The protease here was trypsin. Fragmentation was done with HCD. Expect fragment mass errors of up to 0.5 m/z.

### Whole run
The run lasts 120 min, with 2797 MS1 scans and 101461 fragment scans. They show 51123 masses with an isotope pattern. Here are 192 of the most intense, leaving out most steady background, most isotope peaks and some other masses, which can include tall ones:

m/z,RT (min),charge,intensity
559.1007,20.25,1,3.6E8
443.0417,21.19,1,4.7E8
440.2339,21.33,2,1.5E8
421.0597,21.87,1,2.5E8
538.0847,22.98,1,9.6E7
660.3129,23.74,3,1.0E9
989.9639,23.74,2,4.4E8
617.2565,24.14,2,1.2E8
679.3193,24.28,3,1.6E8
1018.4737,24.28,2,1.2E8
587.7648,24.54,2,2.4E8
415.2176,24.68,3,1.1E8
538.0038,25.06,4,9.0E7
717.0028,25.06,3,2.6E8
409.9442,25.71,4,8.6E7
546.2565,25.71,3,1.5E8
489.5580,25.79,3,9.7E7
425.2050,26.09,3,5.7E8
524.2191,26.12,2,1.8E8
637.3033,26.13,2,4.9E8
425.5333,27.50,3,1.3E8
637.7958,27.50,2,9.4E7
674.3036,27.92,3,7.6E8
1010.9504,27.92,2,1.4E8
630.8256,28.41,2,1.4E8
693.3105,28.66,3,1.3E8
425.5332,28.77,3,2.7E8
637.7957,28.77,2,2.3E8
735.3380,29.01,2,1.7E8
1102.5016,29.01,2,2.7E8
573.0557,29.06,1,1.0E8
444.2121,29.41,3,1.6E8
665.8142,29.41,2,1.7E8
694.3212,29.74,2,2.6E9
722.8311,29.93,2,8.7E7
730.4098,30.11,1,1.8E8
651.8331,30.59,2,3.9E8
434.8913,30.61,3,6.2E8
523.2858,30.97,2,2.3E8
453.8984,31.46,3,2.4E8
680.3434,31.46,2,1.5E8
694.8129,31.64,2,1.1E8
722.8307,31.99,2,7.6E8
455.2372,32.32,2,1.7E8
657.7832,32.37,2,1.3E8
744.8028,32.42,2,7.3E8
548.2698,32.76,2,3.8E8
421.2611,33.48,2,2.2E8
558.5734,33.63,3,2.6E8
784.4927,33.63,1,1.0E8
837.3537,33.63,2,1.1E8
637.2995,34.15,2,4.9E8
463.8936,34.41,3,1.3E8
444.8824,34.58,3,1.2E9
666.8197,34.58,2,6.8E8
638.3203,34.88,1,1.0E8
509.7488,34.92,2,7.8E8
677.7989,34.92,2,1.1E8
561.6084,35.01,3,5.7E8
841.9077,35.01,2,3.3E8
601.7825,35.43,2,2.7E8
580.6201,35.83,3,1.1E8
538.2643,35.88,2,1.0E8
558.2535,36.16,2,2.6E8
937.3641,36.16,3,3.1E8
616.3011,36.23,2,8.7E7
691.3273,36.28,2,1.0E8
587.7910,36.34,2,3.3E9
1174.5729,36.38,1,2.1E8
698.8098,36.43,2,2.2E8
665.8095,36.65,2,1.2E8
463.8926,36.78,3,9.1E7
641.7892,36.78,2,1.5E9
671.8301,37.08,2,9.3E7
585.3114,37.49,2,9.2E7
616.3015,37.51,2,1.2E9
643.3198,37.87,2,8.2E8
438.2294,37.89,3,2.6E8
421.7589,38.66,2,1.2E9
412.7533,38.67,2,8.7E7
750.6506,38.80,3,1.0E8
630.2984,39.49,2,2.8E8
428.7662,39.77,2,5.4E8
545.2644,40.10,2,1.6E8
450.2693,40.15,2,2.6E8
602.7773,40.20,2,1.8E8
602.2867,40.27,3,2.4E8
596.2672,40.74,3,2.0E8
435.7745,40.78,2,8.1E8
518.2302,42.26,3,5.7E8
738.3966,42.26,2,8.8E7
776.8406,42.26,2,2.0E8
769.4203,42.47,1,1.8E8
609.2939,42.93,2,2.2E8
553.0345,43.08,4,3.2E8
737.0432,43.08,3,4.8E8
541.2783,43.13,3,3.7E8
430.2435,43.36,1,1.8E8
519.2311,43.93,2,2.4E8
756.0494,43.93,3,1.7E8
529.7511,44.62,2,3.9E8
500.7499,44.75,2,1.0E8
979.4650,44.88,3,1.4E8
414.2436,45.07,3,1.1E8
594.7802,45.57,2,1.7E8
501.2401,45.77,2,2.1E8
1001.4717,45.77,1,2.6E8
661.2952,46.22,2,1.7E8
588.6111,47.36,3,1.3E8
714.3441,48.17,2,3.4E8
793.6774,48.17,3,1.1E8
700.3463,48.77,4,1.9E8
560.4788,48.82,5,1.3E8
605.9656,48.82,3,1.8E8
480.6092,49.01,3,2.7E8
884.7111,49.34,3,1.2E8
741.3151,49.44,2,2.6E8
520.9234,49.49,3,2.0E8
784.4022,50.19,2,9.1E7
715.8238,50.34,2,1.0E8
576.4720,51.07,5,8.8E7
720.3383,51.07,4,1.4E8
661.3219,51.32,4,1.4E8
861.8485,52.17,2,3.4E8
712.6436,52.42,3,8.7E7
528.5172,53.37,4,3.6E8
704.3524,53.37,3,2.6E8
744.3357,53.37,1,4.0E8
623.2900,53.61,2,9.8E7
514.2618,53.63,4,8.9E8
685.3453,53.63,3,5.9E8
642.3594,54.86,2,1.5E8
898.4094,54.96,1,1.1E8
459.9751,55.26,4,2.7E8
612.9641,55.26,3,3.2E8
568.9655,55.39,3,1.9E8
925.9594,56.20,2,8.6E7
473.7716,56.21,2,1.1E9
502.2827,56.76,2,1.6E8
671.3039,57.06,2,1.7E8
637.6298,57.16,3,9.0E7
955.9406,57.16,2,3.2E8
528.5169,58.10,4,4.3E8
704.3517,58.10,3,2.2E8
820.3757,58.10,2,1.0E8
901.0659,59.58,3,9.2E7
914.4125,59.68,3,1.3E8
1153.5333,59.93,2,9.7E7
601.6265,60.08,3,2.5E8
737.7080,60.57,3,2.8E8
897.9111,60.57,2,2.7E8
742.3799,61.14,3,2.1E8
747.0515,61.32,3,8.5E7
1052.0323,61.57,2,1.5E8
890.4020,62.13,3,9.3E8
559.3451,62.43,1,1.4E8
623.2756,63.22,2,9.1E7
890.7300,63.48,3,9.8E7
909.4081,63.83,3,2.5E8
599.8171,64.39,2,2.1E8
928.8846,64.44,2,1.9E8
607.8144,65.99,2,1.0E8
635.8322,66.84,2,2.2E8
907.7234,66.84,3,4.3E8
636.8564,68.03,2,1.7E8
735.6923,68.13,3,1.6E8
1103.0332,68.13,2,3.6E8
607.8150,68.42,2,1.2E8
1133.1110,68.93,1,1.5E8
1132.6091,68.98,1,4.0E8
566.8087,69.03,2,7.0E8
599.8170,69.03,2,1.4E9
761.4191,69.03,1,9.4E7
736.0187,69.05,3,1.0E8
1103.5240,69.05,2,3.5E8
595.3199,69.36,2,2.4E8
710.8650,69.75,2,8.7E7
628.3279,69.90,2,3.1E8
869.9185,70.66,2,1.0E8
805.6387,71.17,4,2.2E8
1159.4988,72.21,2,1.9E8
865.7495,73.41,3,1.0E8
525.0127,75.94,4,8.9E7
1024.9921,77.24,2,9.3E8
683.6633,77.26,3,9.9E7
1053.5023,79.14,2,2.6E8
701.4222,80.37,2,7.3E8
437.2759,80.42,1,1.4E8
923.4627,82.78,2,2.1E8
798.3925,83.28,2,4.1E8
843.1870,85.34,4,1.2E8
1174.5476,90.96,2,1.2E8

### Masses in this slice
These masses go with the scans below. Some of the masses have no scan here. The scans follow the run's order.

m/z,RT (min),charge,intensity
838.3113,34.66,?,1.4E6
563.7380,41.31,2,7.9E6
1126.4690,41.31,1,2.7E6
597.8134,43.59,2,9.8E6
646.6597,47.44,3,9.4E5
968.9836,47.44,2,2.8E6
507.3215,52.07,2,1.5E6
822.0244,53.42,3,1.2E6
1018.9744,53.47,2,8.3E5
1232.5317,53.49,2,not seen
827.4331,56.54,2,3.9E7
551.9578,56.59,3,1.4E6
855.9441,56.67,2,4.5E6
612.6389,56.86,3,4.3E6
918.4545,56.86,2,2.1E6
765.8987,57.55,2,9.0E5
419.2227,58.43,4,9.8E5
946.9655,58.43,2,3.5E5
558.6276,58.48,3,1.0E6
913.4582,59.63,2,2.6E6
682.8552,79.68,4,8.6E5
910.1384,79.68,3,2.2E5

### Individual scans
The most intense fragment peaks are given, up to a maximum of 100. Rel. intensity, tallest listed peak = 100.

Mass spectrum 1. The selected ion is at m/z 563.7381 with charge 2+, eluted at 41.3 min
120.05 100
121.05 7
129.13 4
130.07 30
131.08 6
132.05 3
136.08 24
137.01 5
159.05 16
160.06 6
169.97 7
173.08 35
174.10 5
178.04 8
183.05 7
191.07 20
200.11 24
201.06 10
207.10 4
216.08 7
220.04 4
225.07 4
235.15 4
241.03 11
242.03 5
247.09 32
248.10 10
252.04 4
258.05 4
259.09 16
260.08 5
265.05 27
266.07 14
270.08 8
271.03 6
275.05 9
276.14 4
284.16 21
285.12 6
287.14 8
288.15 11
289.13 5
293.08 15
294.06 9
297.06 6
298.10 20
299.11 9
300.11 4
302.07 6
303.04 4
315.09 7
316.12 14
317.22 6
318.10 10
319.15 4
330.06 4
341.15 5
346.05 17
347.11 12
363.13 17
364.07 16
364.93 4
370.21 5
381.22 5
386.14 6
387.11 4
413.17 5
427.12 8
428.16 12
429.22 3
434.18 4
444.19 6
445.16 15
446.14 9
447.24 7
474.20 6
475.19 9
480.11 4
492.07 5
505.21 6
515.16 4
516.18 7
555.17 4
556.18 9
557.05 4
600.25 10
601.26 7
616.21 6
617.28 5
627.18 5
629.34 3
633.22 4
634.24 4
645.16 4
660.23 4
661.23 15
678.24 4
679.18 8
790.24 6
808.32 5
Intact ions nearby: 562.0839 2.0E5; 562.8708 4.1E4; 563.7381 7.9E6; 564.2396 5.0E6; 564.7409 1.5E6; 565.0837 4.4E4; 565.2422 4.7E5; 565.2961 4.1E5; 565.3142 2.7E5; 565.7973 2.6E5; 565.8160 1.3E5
Suggested sequence: EYAQWEEAT, 0.99
Annotation: [(120.05, "y1"), (191.07, "y2"), (293.08, "b2"), (678.24, "b5"), (173.08, "y2-H2O"), (275.05, "b2-H2O"), (346.05, "b3-H2O"), (474.20, "b4-H2O"), (475.19, "b4-NH3"), (660.23, "b5-H2O"), (661.23, "b5-NH3"), (790.24, "b6-NH3"), (265.05, "a2"), (136.08, "imm Y"), (159.05, "imm W")]

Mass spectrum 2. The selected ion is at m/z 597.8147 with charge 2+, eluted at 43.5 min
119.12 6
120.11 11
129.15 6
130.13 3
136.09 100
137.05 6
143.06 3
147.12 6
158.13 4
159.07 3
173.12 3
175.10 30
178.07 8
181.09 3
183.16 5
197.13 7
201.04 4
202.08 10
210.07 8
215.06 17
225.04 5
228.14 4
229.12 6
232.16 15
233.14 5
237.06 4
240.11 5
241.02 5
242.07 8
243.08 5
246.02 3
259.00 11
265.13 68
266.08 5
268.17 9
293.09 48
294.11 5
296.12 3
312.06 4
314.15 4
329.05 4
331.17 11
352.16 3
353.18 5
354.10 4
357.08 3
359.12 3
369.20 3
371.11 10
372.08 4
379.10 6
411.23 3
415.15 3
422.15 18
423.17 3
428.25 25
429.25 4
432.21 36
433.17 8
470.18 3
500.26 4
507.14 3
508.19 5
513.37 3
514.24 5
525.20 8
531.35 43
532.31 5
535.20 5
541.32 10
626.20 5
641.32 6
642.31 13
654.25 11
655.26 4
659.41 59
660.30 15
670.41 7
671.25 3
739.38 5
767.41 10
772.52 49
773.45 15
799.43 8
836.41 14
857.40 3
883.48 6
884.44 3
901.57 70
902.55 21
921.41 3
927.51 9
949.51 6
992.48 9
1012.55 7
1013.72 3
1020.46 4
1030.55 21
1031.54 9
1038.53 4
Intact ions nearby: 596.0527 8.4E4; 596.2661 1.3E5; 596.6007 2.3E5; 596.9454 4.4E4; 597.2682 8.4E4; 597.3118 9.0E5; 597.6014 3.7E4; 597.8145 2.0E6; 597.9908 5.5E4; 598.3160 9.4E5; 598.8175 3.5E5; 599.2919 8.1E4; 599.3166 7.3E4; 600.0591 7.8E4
Suggested sequence: (-17.03)-QRDAAELPVGR, 0.90; or YEELQVTVGR at M+1, 0.05
Annotation under the best match: [(175.10, "y1"), (232.16, "y2"), (331.17, "y3"), (428.25, "y4"), (541.32, "y5"), (670.41, "y6"), (371.11, "y7++"), (927.51, "y9"), (268.17, "b2"), (525.20, "b5"), (654.25, "b6"), (767.41, "b7"), (1020.46, "b10"), (215.06, "y2-NH3"), (314.15, "y3-NH3"), (411.23, "y4-NH3"), (507.14, "b5-H2O"), (508.19, "b5-NH3"), (240.11, "a2"), (739.38, "a7"), (836.41, "a8"), (992.48, "a10"), (429.25, "y4 isotope"), (655.26, "b6 isotope"), (671.25, "y6 isotope")]

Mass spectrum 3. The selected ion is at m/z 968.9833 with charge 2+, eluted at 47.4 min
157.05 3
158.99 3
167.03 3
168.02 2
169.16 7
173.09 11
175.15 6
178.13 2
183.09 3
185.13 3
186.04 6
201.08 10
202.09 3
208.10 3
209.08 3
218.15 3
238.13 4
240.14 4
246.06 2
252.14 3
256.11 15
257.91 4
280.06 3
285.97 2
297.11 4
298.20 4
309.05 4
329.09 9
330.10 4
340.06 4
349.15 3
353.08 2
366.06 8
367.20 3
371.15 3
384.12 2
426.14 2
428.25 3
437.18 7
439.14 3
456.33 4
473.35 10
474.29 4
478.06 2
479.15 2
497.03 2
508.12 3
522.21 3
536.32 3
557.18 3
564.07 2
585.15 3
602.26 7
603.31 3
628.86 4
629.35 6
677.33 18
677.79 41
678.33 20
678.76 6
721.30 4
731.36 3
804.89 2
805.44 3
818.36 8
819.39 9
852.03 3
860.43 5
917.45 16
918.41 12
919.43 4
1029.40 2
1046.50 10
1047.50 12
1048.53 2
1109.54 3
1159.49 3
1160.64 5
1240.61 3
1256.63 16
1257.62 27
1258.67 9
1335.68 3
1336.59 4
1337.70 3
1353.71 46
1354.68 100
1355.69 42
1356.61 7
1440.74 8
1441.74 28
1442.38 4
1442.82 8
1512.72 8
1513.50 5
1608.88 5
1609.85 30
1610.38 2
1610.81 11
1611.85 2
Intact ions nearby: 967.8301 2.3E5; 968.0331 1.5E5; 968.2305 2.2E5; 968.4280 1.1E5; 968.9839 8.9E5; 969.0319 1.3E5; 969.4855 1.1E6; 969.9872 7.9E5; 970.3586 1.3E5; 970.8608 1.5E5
Suggested sequence: AEQPASPPLEVSEEQVAR, 0.99
Annotation: [(175.15, "y1"), (246.06, "y2"), (473.35, "y4"), (602.26, "y5"), (731.36, "y6"), (818.36, "y7"), (917.45, "y8"), (1046.50, "y9"), (1159.49, "y10"), (1256.63, "y11"), (628.86, "y11++"), (1353.71, "y12"), (677.79, "y12++"), (1440.74, "y13"), (1608.88, "y15"), (804.89, "y15++"), (201.08, "b2"), (329.09, "b3"), (426.14, "b4"), (157.05, "y1-H2O"), (456.33, "y4-NH3"), (1029.40, "y9-NH3"), (1336.59, "y12-NH3"), (183.09, "b2-H2O"), (479.15, "b5-H2O"), (173.09, "a2"), (474.29, "y4 isotope"), (603.31, "y5 isotope"), (918.41, "y8 isotope"), (1337.70, "y12-NH3 isotope")]

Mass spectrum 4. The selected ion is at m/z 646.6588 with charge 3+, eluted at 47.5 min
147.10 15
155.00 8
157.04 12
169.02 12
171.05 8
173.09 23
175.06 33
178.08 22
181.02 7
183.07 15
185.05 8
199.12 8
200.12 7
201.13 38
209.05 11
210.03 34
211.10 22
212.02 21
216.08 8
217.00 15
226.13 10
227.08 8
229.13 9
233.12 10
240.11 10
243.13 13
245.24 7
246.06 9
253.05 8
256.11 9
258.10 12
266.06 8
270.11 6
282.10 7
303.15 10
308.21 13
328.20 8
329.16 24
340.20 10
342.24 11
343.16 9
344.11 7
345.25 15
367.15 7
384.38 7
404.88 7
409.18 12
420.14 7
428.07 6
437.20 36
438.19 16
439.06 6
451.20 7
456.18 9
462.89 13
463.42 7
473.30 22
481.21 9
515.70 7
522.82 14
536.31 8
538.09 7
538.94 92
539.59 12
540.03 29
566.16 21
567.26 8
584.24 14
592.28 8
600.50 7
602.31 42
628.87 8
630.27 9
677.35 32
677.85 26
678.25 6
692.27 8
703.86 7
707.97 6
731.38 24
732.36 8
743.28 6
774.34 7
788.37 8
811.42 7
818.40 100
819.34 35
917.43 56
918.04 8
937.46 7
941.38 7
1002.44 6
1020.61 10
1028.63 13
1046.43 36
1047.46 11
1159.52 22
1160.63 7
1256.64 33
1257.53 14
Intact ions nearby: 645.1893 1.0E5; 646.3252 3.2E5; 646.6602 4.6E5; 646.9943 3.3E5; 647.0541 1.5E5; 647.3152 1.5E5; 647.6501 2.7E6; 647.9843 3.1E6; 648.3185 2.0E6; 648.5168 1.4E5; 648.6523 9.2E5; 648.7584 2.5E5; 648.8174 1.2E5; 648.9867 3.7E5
Suggested sequence: AEQPASPPLEVSEEQVAR at M+1, 0.98
Annotation: [(175.06, "y1"), (246.06, "y2"), (345.25, "y3"), (473.30, "y4"), (602.31, "y5"), (731.38, "y6"), (818.40, "y7"), (917.43, "y8"), (1046.43, "y9"), (1159.52, "y10"), (1256.64, "y11"), (628.87, "y11++"), (677.35, "y12++"), (201.13, "b2"), (329.16, "b3"), (584.24, "b6"), (1020.61, "b10"), (229.13, "y2-NH3"), (328.20, "y3-NH3"), (183.07, "b2-H2O"), (409.18, "b4-NH3"), (566.16, "b6-H2O"), (437.20, "b9-H2O++"), (1002.44, "b10-H2O"), (173.09, "a2 or y3++"), (732.36, "y6 isotope"), (819.34, "y7 isotope"), (1047.46, "y9 isotope"), (1160.63, "y10 isotope"), (1257.53, "y11 isotope")]

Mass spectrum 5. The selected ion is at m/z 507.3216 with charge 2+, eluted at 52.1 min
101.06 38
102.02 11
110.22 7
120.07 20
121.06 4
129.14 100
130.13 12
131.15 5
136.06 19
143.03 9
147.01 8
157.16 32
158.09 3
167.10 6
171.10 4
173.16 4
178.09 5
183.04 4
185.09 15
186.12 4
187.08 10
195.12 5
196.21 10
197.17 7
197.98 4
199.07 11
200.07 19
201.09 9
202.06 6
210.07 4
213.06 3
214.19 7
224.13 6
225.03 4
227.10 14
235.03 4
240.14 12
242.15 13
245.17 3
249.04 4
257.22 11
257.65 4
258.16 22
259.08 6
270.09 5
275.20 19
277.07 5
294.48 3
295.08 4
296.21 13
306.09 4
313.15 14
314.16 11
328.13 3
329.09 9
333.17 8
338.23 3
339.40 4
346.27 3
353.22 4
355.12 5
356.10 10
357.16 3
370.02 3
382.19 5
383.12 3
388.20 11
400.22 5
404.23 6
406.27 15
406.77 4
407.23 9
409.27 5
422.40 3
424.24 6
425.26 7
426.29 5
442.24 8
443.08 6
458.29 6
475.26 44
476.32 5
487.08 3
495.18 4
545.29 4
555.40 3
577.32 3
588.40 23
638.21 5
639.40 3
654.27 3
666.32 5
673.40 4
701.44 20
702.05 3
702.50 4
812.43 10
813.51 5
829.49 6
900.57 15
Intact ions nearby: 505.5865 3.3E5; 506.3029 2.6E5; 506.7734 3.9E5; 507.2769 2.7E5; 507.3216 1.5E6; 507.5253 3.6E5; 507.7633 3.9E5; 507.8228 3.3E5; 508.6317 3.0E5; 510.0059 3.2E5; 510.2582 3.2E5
Suggested sequence: LAQLISLQK, 0.99
Annotation: [(147.01, "y1"), (275.20, "y2"), (388.20, "y3"), (475.26, "y4"), (588.40, "y5"), (701.44, "y6"), (829.49, "y7"), (900.57, "y8"), (185.09, "b2"), (313.15, "b3"), (426.29, "b4"), (129.14, "y1-H2O"), (257.22, "y2-H2O"), (258.16, "y2-NH3"), (812.43, "y7-NH3"), (167.10, "b2-H2O"), (296.21, "b3-NH3"), (409.27, "b4-NH3"), (157.16, "a2"), (476.32, "y4 isotope"), (813.51, "y7-NH3 isotope")]

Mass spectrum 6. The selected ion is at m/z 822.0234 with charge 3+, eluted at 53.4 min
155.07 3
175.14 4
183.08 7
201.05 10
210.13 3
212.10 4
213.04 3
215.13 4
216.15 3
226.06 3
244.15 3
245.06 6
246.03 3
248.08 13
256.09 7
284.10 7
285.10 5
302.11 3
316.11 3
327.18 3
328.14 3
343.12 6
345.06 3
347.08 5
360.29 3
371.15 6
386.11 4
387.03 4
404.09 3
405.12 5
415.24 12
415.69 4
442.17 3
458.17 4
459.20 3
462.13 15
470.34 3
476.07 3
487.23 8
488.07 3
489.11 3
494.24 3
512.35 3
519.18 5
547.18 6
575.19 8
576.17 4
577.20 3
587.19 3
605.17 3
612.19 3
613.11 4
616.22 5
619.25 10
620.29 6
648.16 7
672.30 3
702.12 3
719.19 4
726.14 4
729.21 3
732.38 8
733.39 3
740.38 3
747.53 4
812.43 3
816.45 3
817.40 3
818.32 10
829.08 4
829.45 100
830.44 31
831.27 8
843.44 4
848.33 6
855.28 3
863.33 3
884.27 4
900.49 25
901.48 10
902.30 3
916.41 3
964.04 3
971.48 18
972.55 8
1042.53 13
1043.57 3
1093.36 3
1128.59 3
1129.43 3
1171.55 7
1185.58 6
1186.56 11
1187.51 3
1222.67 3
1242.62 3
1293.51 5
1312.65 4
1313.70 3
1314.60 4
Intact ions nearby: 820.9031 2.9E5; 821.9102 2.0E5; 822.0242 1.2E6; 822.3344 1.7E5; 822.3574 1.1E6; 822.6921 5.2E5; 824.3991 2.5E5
Suggested sequence: SC(+57.02)VDINEC(+57.02)DEAEAAAPLC(+57.02)VNAR, 0.99
Annotation: [(175.14, "y1"), (619.25, "y5"), (732.38, "y6"), (829.45, "y7"), (415.24, "y7++"), (900.49, "y8"), (971.48, "y9"), (1042.53, "y10"), (1171.55, "y11"), (1242.62, "y12"), (248.08, "b2"), (347.08, "b3"), (462.13, "b4"), (575.19, "b5"), (818.32, "b7"), (1093.36, "b9"), (1293.51, "b11"), (343.12, "y3-NH3"), (812.43, "y7-NH3"), (672.30, "b6-NH3"), (576.17, "b5 isotope"), (733.39, "y6 isotope"), (830.44, "y7 isotope"), (901.48, "y8 isotope"), (972.55, "y9 isotope"), (1043.57, "y10 isotope")]

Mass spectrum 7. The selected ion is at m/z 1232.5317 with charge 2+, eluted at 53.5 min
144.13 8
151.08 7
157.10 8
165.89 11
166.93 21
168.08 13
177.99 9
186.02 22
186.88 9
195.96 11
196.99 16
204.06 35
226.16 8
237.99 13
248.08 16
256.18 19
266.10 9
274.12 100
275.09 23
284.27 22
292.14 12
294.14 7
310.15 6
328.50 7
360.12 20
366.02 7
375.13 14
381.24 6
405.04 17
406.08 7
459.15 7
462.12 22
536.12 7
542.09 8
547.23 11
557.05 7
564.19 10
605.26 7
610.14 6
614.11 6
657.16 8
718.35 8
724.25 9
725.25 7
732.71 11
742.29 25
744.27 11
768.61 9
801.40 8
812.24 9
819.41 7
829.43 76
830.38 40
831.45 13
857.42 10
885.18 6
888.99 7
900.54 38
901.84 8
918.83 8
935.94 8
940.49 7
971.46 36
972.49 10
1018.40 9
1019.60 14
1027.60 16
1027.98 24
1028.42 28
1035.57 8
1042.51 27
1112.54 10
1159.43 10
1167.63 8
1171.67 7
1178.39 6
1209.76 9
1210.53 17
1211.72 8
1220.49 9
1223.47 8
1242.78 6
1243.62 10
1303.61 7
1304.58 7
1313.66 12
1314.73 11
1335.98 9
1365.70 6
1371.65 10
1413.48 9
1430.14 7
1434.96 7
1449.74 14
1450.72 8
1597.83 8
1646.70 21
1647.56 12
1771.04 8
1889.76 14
The same neutral mass as scan 6, at another charge and at about the same time. Shared peaks include that scan's b2, b4, y7, y8, y9, y10 and y11.
Suggested sequence: SC(+57.02)VDINEC(+57.02)DEAEAAAPLC(+57.02)VNAR, 0.99
Annotation: [(360.12, "y3"), (459.15, "y4"), (829.43, "y7"), (900.54, "y8"), (971.46, "y9"), (1042.51, "y10"), (1171.67, "y11"), (1371.65, "y13"), (744.27, "y14++"), (1646.70, "y15"), (1889.76, "y17"), (248.08, "b2"), (462.12, "b4"), (157.10, "y1-H2O"), (801.40, "b7-NH3"), (547.23, "a5"), (1223.47, "prec-H2O++"), (830.38, "y7 isotope"), (972.49, "y9 isotope"), (1647.56, "y15 isotope")]

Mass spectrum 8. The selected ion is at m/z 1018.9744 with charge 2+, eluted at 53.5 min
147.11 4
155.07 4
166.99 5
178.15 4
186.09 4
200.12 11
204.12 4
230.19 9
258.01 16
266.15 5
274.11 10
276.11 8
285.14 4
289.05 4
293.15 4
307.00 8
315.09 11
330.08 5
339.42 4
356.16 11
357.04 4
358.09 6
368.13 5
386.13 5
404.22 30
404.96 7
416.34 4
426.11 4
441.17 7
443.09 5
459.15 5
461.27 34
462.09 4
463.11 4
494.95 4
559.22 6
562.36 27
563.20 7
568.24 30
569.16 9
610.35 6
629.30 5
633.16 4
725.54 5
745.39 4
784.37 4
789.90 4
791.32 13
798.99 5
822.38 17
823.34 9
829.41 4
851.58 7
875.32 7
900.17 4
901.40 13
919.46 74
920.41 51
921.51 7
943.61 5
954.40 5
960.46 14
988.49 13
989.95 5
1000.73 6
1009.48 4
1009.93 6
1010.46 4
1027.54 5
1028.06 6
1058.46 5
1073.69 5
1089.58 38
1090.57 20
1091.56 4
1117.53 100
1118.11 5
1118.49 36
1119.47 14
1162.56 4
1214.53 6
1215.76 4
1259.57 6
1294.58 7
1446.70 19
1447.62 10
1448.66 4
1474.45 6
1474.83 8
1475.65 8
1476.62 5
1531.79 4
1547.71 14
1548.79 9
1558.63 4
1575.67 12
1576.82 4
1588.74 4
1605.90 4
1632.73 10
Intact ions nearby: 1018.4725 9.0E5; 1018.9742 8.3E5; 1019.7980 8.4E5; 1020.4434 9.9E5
Suggested sequence: AQRPDFC(+57.02)LEPPYTGPC(+57.02)K at M+1, 0.99
Annotation: [(147.11, "y1"), (307.00, "y2"), (404.22, "y3"), (461.27, "y4"), (562.36, "y5"), (822.38, "y7"), (919.46, "y8"), (200.12, "b2"), (356.16, "b3"), (568.24, "b5"), (875.32, "b7"), (988.49, "b8"), (1117.53, "b9"), (1214.53, "b10"), (1474.83, "b12"), (1575.67, "b13"), (1632.73, "b14"), (289.05, "y2-H2O"), (386.13, "y3-H2O"), (901.40, "y8-H2O"), (1294.58, "b11-NH3"), (1558.63, "b13-NH3"), (960.46, "a8"), (1089.58, "a9"), (1446.70, "a12"), (1547.71, "a13"), (1009.48, "prec-H2O++"), (462.09, "y4 isotope"), (563.20, "y5 isotope"), (569.16, "b5 isotope"), (823.34, "y7 isotope"), (920.41, "y8 isotope"), (1475.65, "b12 isotope"), (1576.82, "b13 isotope")]

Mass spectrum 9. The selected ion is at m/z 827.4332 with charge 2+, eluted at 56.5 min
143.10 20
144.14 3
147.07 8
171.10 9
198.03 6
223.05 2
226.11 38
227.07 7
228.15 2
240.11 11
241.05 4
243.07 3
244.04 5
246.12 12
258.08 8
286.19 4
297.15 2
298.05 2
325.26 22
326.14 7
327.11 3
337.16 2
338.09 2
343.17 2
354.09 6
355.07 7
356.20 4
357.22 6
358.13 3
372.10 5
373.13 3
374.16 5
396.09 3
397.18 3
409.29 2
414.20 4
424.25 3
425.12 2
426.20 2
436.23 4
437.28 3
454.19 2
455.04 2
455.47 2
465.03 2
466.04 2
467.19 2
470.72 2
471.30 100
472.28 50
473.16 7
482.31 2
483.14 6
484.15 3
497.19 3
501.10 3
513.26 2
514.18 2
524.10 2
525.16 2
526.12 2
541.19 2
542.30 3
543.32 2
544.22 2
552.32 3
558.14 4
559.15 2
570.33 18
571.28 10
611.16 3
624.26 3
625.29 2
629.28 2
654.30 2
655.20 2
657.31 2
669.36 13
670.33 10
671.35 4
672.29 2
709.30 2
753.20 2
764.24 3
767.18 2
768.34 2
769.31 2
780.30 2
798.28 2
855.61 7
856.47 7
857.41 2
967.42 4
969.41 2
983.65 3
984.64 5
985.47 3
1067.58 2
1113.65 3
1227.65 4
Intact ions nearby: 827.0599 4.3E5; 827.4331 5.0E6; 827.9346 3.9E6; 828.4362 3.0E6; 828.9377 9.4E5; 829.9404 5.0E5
Suggested sequence: GIEQNEQWVVPQVK, 0.95; or GIENQEQWVVPQVK, 0.05
Annotation under the best match: [(147.07, "y1"), (246.12, "y2"), (374.16, "y3"), (471.30, "y4"), (570.33, "y5"), (669.36, "y6"), (171.10, "b2"), (542.30, "b5"), (357.22, "y3-NH3"), (454.19, "y4-NH3"), (552.32, "y5-H2O"), (525.16, "b5-NH3"), (654.30, "b6-NH3"), (967.42, "b8-H2O"), (143.10, "a2")]

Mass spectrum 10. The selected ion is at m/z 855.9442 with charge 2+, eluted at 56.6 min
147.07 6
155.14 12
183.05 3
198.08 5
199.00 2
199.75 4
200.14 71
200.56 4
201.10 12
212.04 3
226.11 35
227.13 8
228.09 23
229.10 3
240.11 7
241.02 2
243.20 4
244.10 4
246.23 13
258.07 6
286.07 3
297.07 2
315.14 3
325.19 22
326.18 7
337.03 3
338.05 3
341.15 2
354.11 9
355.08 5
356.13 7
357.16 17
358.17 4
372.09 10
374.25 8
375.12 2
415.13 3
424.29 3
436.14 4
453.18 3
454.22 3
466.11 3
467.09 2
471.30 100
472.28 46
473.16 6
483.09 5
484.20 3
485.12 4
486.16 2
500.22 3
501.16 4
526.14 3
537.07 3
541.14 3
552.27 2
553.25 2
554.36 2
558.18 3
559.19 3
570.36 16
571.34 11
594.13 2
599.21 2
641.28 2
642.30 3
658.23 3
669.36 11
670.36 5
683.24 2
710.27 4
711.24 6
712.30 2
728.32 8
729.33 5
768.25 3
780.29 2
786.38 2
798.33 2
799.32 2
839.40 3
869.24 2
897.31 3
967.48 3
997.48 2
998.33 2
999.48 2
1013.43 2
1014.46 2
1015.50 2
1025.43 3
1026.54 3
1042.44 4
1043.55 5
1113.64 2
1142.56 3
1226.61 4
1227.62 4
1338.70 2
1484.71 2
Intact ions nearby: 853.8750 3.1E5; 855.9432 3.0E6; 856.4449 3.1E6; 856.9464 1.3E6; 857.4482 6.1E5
Against scan 9, the neutral mass is about 57.02 Da heavier. Shared peaks include scan 9's y1, y2, y3, y4, y5 and y6. Shifted by that mass: that scan's b2 to 228.09, b5 to 599.21.
Suggested sequence: (+57.02)-GIEQNEQWVVPQVK, 0.90
Annotation: [(147.07, "y1"), (246.23, "y2"), (374.25, "y3"), (471.30, "y4"), (570.36, "y5"), (669.36, "y6"), (1226.61, "y10"), (228.09, "b2"), (357.16, "b3"), (599.21, "b5"), (728.32, "b6"), (1042.44, "b8"), (454.22, "y4-NH3"), (710.27, "b6-H2O"), (711.24, "b6-NH3"), (839.40, "b7-NH3"), (1025.43, "b8-NH3"), (200.14, "a2"), (358.17, "b3 isotope"), (375.12, "y3 isotope"), (670.36, "y6 isotope"), (712.30, "b6-NH3 isotope"), (729.33, "b6 isotope")]

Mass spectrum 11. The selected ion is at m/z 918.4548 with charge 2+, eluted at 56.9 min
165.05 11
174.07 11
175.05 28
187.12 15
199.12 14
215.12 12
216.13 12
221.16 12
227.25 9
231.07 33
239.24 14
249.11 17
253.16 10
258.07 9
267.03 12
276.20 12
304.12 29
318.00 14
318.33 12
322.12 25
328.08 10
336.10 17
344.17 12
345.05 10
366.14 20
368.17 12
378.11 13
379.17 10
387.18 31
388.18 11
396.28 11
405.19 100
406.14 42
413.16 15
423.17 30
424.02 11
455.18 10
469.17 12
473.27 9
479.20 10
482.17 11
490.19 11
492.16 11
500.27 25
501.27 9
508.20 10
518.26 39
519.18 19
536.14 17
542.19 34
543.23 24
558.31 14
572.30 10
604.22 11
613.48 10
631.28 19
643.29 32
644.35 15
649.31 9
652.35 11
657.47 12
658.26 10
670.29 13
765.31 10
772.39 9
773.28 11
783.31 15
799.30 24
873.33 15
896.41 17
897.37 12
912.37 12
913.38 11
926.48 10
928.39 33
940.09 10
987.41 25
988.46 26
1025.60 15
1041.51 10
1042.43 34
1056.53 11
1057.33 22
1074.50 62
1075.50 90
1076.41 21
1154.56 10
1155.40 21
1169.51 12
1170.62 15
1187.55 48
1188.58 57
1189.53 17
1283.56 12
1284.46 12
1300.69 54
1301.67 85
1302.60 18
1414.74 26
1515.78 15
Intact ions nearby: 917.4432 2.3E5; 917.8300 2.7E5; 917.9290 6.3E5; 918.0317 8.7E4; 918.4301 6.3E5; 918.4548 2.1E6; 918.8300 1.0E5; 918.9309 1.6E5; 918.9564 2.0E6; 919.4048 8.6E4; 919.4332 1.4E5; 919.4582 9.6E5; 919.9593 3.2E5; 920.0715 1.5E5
Suggested sequence: SSFTILLSNTETHEEK, 0.99
Annotation: [(276.20, "y2"), (405.19, "y3"), (542.19, "y4"), (643.29, "y5"), (772.39, "y6"), (873.33, "y7"), (987.41, "y8"), (1074.50, "y9"), (1187.55, "y10"), (1300.69, "y11"), (175.05, "b2"), (322.12, "b3"), (423.17, "b4"), (536.14, "b5"), (649.31, "b6"), (387.18, "y3-H2O"), (1169.51, "y10-H2O"), (1283.56, "y11-NH3"), (304.12, "b3-H2O"), (518.26, "b5-H2O"), (631.28, "b6-H2O"), (508.20, "a5"), (424.02, "b4 isotope"), (644.35, "y5 isotope"), (1284.46, "y11-NH3 isotope")]

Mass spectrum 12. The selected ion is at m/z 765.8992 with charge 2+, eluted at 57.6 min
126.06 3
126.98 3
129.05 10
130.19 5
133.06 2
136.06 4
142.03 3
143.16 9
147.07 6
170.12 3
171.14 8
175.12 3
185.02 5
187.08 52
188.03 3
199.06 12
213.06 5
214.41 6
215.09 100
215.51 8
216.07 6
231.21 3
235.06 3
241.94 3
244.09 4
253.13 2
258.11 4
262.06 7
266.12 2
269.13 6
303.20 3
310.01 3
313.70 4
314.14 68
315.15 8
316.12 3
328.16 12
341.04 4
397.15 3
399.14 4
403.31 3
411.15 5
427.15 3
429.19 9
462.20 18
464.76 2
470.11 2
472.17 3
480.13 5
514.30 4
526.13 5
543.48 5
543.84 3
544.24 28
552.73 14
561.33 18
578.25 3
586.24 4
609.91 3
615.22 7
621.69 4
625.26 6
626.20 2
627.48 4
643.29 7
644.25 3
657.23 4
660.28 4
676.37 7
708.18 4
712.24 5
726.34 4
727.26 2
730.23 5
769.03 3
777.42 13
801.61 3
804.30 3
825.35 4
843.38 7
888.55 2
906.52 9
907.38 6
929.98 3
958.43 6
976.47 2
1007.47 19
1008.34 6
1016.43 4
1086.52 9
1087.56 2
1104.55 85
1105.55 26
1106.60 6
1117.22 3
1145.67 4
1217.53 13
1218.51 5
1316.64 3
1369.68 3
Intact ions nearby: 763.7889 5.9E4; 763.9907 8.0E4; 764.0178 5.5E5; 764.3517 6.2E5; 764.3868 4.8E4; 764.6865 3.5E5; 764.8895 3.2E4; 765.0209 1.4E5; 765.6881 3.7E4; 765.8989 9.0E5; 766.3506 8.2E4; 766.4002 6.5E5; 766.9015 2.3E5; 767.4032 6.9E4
Suggested sequence: DVVLPTETDVSLDK, 0.99
Annotation: [(147.07, "y1"), (262.06, "y2"), (462.20, "y4"), (561.33, "y5"), (676.37, "y6"), (777.42, "y7"), (906.52, "y8"), (1007.47, "y9"), (1104.55, "y10"), (552.73, "y10++"), (1217.53, "y11"), (1316.64, "y12"), (215.09, "b2"), (314.14, "b3"), (427.15, "b4"), (625.26, "b6"), (129.05, "y1-H2O"), (244.09, "y2-H2O"), (544.24, "y5-NH3"), (1086.52, "y10-H2O"), (187.08, "a2"), (626.20, "b6 isotope"), (1008.34, "y9 isotope"), (1105.55, "y10 isotope"), (1218.51, "y11 isotope")]

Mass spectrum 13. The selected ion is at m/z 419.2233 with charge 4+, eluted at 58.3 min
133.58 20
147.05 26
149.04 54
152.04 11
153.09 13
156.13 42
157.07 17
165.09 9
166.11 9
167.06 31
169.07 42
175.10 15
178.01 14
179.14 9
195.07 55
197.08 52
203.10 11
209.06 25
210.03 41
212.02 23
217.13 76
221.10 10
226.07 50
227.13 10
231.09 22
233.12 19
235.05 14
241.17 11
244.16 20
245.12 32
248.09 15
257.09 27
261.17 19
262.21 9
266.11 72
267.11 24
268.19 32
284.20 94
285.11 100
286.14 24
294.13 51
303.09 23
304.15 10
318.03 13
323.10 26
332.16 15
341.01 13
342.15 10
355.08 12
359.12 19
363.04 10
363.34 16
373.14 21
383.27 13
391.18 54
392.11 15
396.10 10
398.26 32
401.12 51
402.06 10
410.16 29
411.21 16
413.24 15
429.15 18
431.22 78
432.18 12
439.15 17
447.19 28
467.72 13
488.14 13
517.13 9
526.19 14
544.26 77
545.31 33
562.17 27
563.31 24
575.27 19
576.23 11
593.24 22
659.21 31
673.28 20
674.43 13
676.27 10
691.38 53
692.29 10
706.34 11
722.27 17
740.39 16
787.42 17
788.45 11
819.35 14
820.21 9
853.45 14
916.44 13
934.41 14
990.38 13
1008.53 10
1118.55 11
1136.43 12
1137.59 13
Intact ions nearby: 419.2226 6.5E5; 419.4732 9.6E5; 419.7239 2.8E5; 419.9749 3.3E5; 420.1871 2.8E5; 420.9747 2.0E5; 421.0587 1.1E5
Suggested sequence: VPPPFSDDKFIFHK, 0.99
Annotation: [(147.05, "y1"), (284.20, "y2"), (431.22, "y3"), (544.26, "y4"), (691.38, "y5"), (819.35, "y6"), (934.41, "y7"), (467.72, "y7++"), (197.08, "b2"), (294.13, "b3"), (391.18, "b4"), (740.39, "b7"), (373.14, "b4-H2O"), (722.27, "b7-H2O"), (169.07, "a2"), (266.11, "a3 or y2-H2O"), (392.11, "b4 isotope"), (432.18, "y3 isotope"), (545.31, "y4 isotope"), (692.29, "y5 isotope"), (820.21, "y6 isotope")]

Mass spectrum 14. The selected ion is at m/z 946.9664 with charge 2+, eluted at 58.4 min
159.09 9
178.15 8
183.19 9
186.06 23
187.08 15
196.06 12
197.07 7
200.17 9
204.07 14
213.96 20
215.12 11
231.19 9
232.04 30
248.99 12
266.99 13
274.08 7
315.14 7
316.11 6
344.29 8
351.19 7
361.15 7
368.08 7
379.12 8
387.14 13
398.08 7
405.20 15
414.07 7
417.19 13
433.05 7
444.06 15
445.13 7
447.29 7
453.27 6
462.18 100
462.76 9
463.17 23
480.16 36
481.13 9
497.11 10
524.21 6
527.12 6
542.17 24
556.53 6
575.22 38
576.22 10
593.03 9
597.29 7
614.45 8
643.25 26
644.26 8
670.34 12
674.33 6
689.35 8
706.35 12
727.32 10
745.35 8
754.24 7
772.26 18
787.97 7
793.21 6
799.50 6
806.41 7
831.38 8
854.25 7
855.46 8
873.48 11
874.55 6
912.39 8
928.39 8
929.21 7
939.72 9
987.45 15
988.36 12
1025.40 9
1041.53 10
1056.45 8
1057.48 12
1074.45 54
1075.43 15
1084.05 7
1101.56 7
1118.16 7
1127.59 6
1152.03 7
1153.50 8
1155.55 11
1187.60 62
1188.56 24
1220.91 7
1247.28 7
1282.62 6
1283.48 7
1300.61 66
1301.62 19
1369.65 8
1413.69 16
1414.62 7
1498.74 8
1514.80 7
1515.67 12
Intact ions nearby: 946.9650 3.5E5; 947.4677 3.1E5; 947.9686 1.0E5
Against scan 11, the neutral mass is about 57.02 Da heavier. The peaks in common include scan 11's y4, y5, y6, y7, y8, y9, y10 and y11. Shifted by that mass: that scan's b2 to 232.04, b3 to 379.12, b4 to 480.16, b6 to 706.35.
Suggested sequence: (+57.02)-SSFTILLSNTETHEEK, 0.75; or anything else, 0.25
Annotation: [(405.20, "y3"), (542.17, "y4"), (643.25, "y5"), (772.26, "y6"), (873.48, "y7"), (987.45, "y8"), (1074.45, "y9"), (1187.60, "y10"), (1300.61, "y11"), (1413.69, "y12"), (1514.80, "y13"), (831.38, "y14++"), (232.04, "b2"), (379.12, "b3"), (480.16, "b4"), (706.35, "b6"), (387.14, "y3-H2O"), (524.21, "y4-H2O"), (754.24, "y6-H2O"), (1056.45, "y9-H2O"), (1282.62, "y11-H2O"), (213.96, "b2-H2O"), (361.15, "b3-H2O"), (462.18, "b4-H2O"), (575.22, "b5-H2O"), (689.35, "b6-NH3"), (204.07, "a2"), (351.19, "a3"), (481.13, "b4 isotope"), (576.22, "b5-H2O isotope"), (644.26, "y5 isotope"), (874.55, "y7 isotope"), (988.36, "y8 isotope"), (1075.43, "y9 isotope"), (1188.56, "y10 isotope"), (1301.62, "y11 isotope"), (1414.62, "y12 isotope")]

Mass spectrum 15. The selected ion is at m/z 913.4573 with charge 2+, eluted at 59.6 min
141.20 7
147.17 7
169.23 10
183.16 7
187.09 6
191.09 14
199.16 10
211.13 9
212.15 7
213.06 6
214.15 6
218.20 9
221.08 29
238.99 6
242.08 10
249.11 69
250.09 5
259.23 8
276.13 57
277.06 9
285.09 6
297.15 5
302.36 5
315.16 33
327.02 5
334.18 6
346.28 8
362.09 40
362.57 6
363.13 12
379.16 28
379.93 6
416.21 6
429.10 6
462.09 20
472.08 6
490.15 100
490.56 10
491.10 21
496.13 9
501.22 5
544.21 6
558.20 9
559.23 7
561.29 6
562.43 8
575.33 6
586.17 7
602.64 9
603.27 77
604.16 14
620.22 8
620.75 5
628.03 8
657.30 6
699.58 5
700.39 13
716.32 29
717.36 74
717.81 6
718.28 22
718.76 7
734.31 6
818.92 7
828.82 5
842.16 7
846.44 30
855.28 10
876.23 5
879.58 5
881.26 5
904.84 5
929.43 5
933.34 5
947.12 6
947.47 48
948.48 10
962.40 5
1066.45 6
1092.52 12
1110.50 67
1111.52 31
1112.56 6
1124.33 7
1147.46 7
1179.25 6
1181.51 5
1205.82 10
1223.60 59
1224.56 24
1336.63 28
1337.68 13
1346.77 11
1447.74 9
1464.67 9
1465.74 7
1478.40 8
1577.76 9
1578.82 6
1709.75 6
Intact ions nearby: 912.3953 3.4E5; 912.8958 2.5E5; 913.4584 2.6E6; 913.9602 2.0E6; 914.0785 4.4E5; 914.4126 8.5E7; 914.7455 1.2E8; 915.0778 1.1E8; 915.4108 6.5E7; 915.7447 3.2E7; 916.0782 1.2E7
Suggested sequence: (-17.03)-QHLQLLYTEPGATDTR, 0.99
Annotation: [(276.13, "y2"), (620.22, "y6"), (717.36, "y7"), (846.44, "y8"), (947.47, "y9"), (1110.50, "y10"), (1223.60, "y11"), (1336.63, "y12"), (1464.67, "y13"), (1577.76, "y14"), (249.11, "b2"), (362.09, "b3"), (490.15, "b4"), (603.27, "b5"), (716.32, "b6"), (879.58, "b7"), (700.39, "y7-NH3"), (929.43, "y9-H2O"), (1447.74, "y13-NH3"), (586.17, "b5-NH3"), (962.40, "b8-H2O"), (221.08, "a2"), (334.18, "a3"), (575.33, "a5"), (1092.52, "b9-NH3 or y10-H2O"), (604.16, "b5 isotope"), (948.48, "y9 isotope"), (1111.52, "y10 isotope"), (1224.56, "y11 isotope"), (1337.68, "y12 isotope"), (1465.74, "y13 isotope"), (1578.82, "y14 isotope")]

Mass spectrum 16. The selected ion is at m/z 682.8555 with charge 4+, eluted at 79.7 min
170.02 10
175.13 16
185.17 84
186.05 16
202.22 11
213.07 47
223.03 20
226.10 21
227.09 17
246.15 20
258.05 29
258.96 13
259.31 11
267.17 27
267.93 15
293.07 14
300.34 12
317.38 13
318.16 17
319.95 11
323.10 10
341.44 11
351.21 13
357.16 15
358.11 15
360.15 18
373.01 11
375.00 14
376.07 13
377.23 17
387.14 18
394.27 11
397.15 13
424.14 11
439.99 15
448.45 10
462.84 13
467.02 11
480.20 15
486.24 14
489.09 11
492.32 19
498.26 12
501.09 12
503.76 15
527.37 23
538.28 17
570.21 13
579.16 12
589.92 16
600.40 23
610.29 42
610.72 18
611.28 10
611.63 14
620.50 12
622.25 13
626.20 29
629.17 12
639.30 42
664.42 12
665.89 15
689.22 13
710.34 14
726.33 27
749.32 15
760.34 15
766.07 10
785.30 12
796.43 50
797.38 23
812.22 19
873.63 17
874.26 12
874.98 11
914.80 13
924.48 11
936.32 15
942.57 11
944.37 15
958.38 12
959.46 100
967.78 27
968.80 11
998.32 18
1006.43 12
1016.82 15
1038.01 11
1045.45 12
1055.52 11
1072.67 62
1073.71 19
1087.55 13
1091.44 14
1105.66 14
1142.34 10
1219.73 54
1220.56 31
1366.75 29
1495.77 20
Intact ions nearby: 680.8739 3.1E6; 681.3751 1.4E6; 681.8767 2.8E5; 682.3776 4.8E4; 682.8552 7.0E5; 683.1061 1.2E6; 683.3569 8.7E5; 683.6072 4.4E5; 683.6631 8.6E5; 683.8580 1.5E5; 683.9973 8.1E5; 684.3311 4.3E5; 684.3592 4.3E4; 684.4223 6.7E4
Suggested sequence: VLVSGLEPSTSYEFFLYGLHEGKR, 0.99
Annotation: [(175.13, "y1"), (360.15, "y3"), (489.09, "y4"), (626.20, "y5"), (796.43, "y7"), (959.46, "y8"), (1072.67, "y9"), (1219.73, "y10"), (610.29, "y10++"), (1366.75, "y11"), (1495.77, "y12"), (873.63, "y14++"), (967.78, "y16++"), (213.07, "b2"), (1055.52, "y9-NH3"), (185.17, "a2"), (797.38, "y7 isotope"), (1073.71, "y9 isotope"), (1220.56, "y10 isotope")]

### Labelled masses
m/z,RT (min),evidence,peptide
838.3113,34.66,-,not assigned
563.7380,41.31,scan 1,EYAQWEEAT
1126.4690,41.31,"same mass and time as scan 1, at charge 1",EYAQWEEAT
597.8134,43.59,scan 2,(-17.03)-QRDAAELPVGR
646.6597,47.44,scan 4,AEQPASPPLEVSEEQVAR at M+1
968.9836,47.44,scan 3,AEQPASPPLEVSEEQVAR
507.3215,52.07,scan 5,LAQLISLQK
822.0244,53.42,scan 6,SC(+57.02)VDINEC(+57.02)DEAEAAAPLC(+57.02)VNAR
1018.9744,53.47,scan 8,AQRPDFC(+57.02)LEPPYTGPC(+57.02)K at M+1
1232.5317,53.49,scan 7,SC(+57.02)VDINEC(+57.02)DEAEAAAPLC(+57.02)VNAR
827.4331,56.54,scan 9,GIEQNEQWVVPQVK
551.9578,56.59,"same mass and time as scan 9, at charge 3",GIEQNEQWVVPQVK
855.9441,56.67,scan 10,(+57.02)-GIEQNEQWVVPQVK
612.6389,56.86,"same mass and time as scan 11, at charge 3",SSFTILLSNTETHEEK
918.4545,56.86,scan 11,SSFTILLSNTETHEEK
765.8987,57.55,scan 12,DVVLPTETDVSLDK
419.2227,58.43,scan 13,VPPPFSDDKFIFHK
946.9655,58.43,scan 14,(+57.02)-SSFTILLSNTETHEEK (uncertain)
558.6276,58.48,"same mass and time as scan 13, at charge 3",VPPPFSDDKFIFHK
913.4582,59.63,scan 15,(-17.03)-QHLQLLYTEPGATDTR
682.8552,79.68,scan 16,VLVSGLEPSTSYEFFLYGLHEGKR
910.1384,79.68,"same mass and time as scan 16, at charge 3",VLVSGLEPSTSYEFFLYGLHEGKR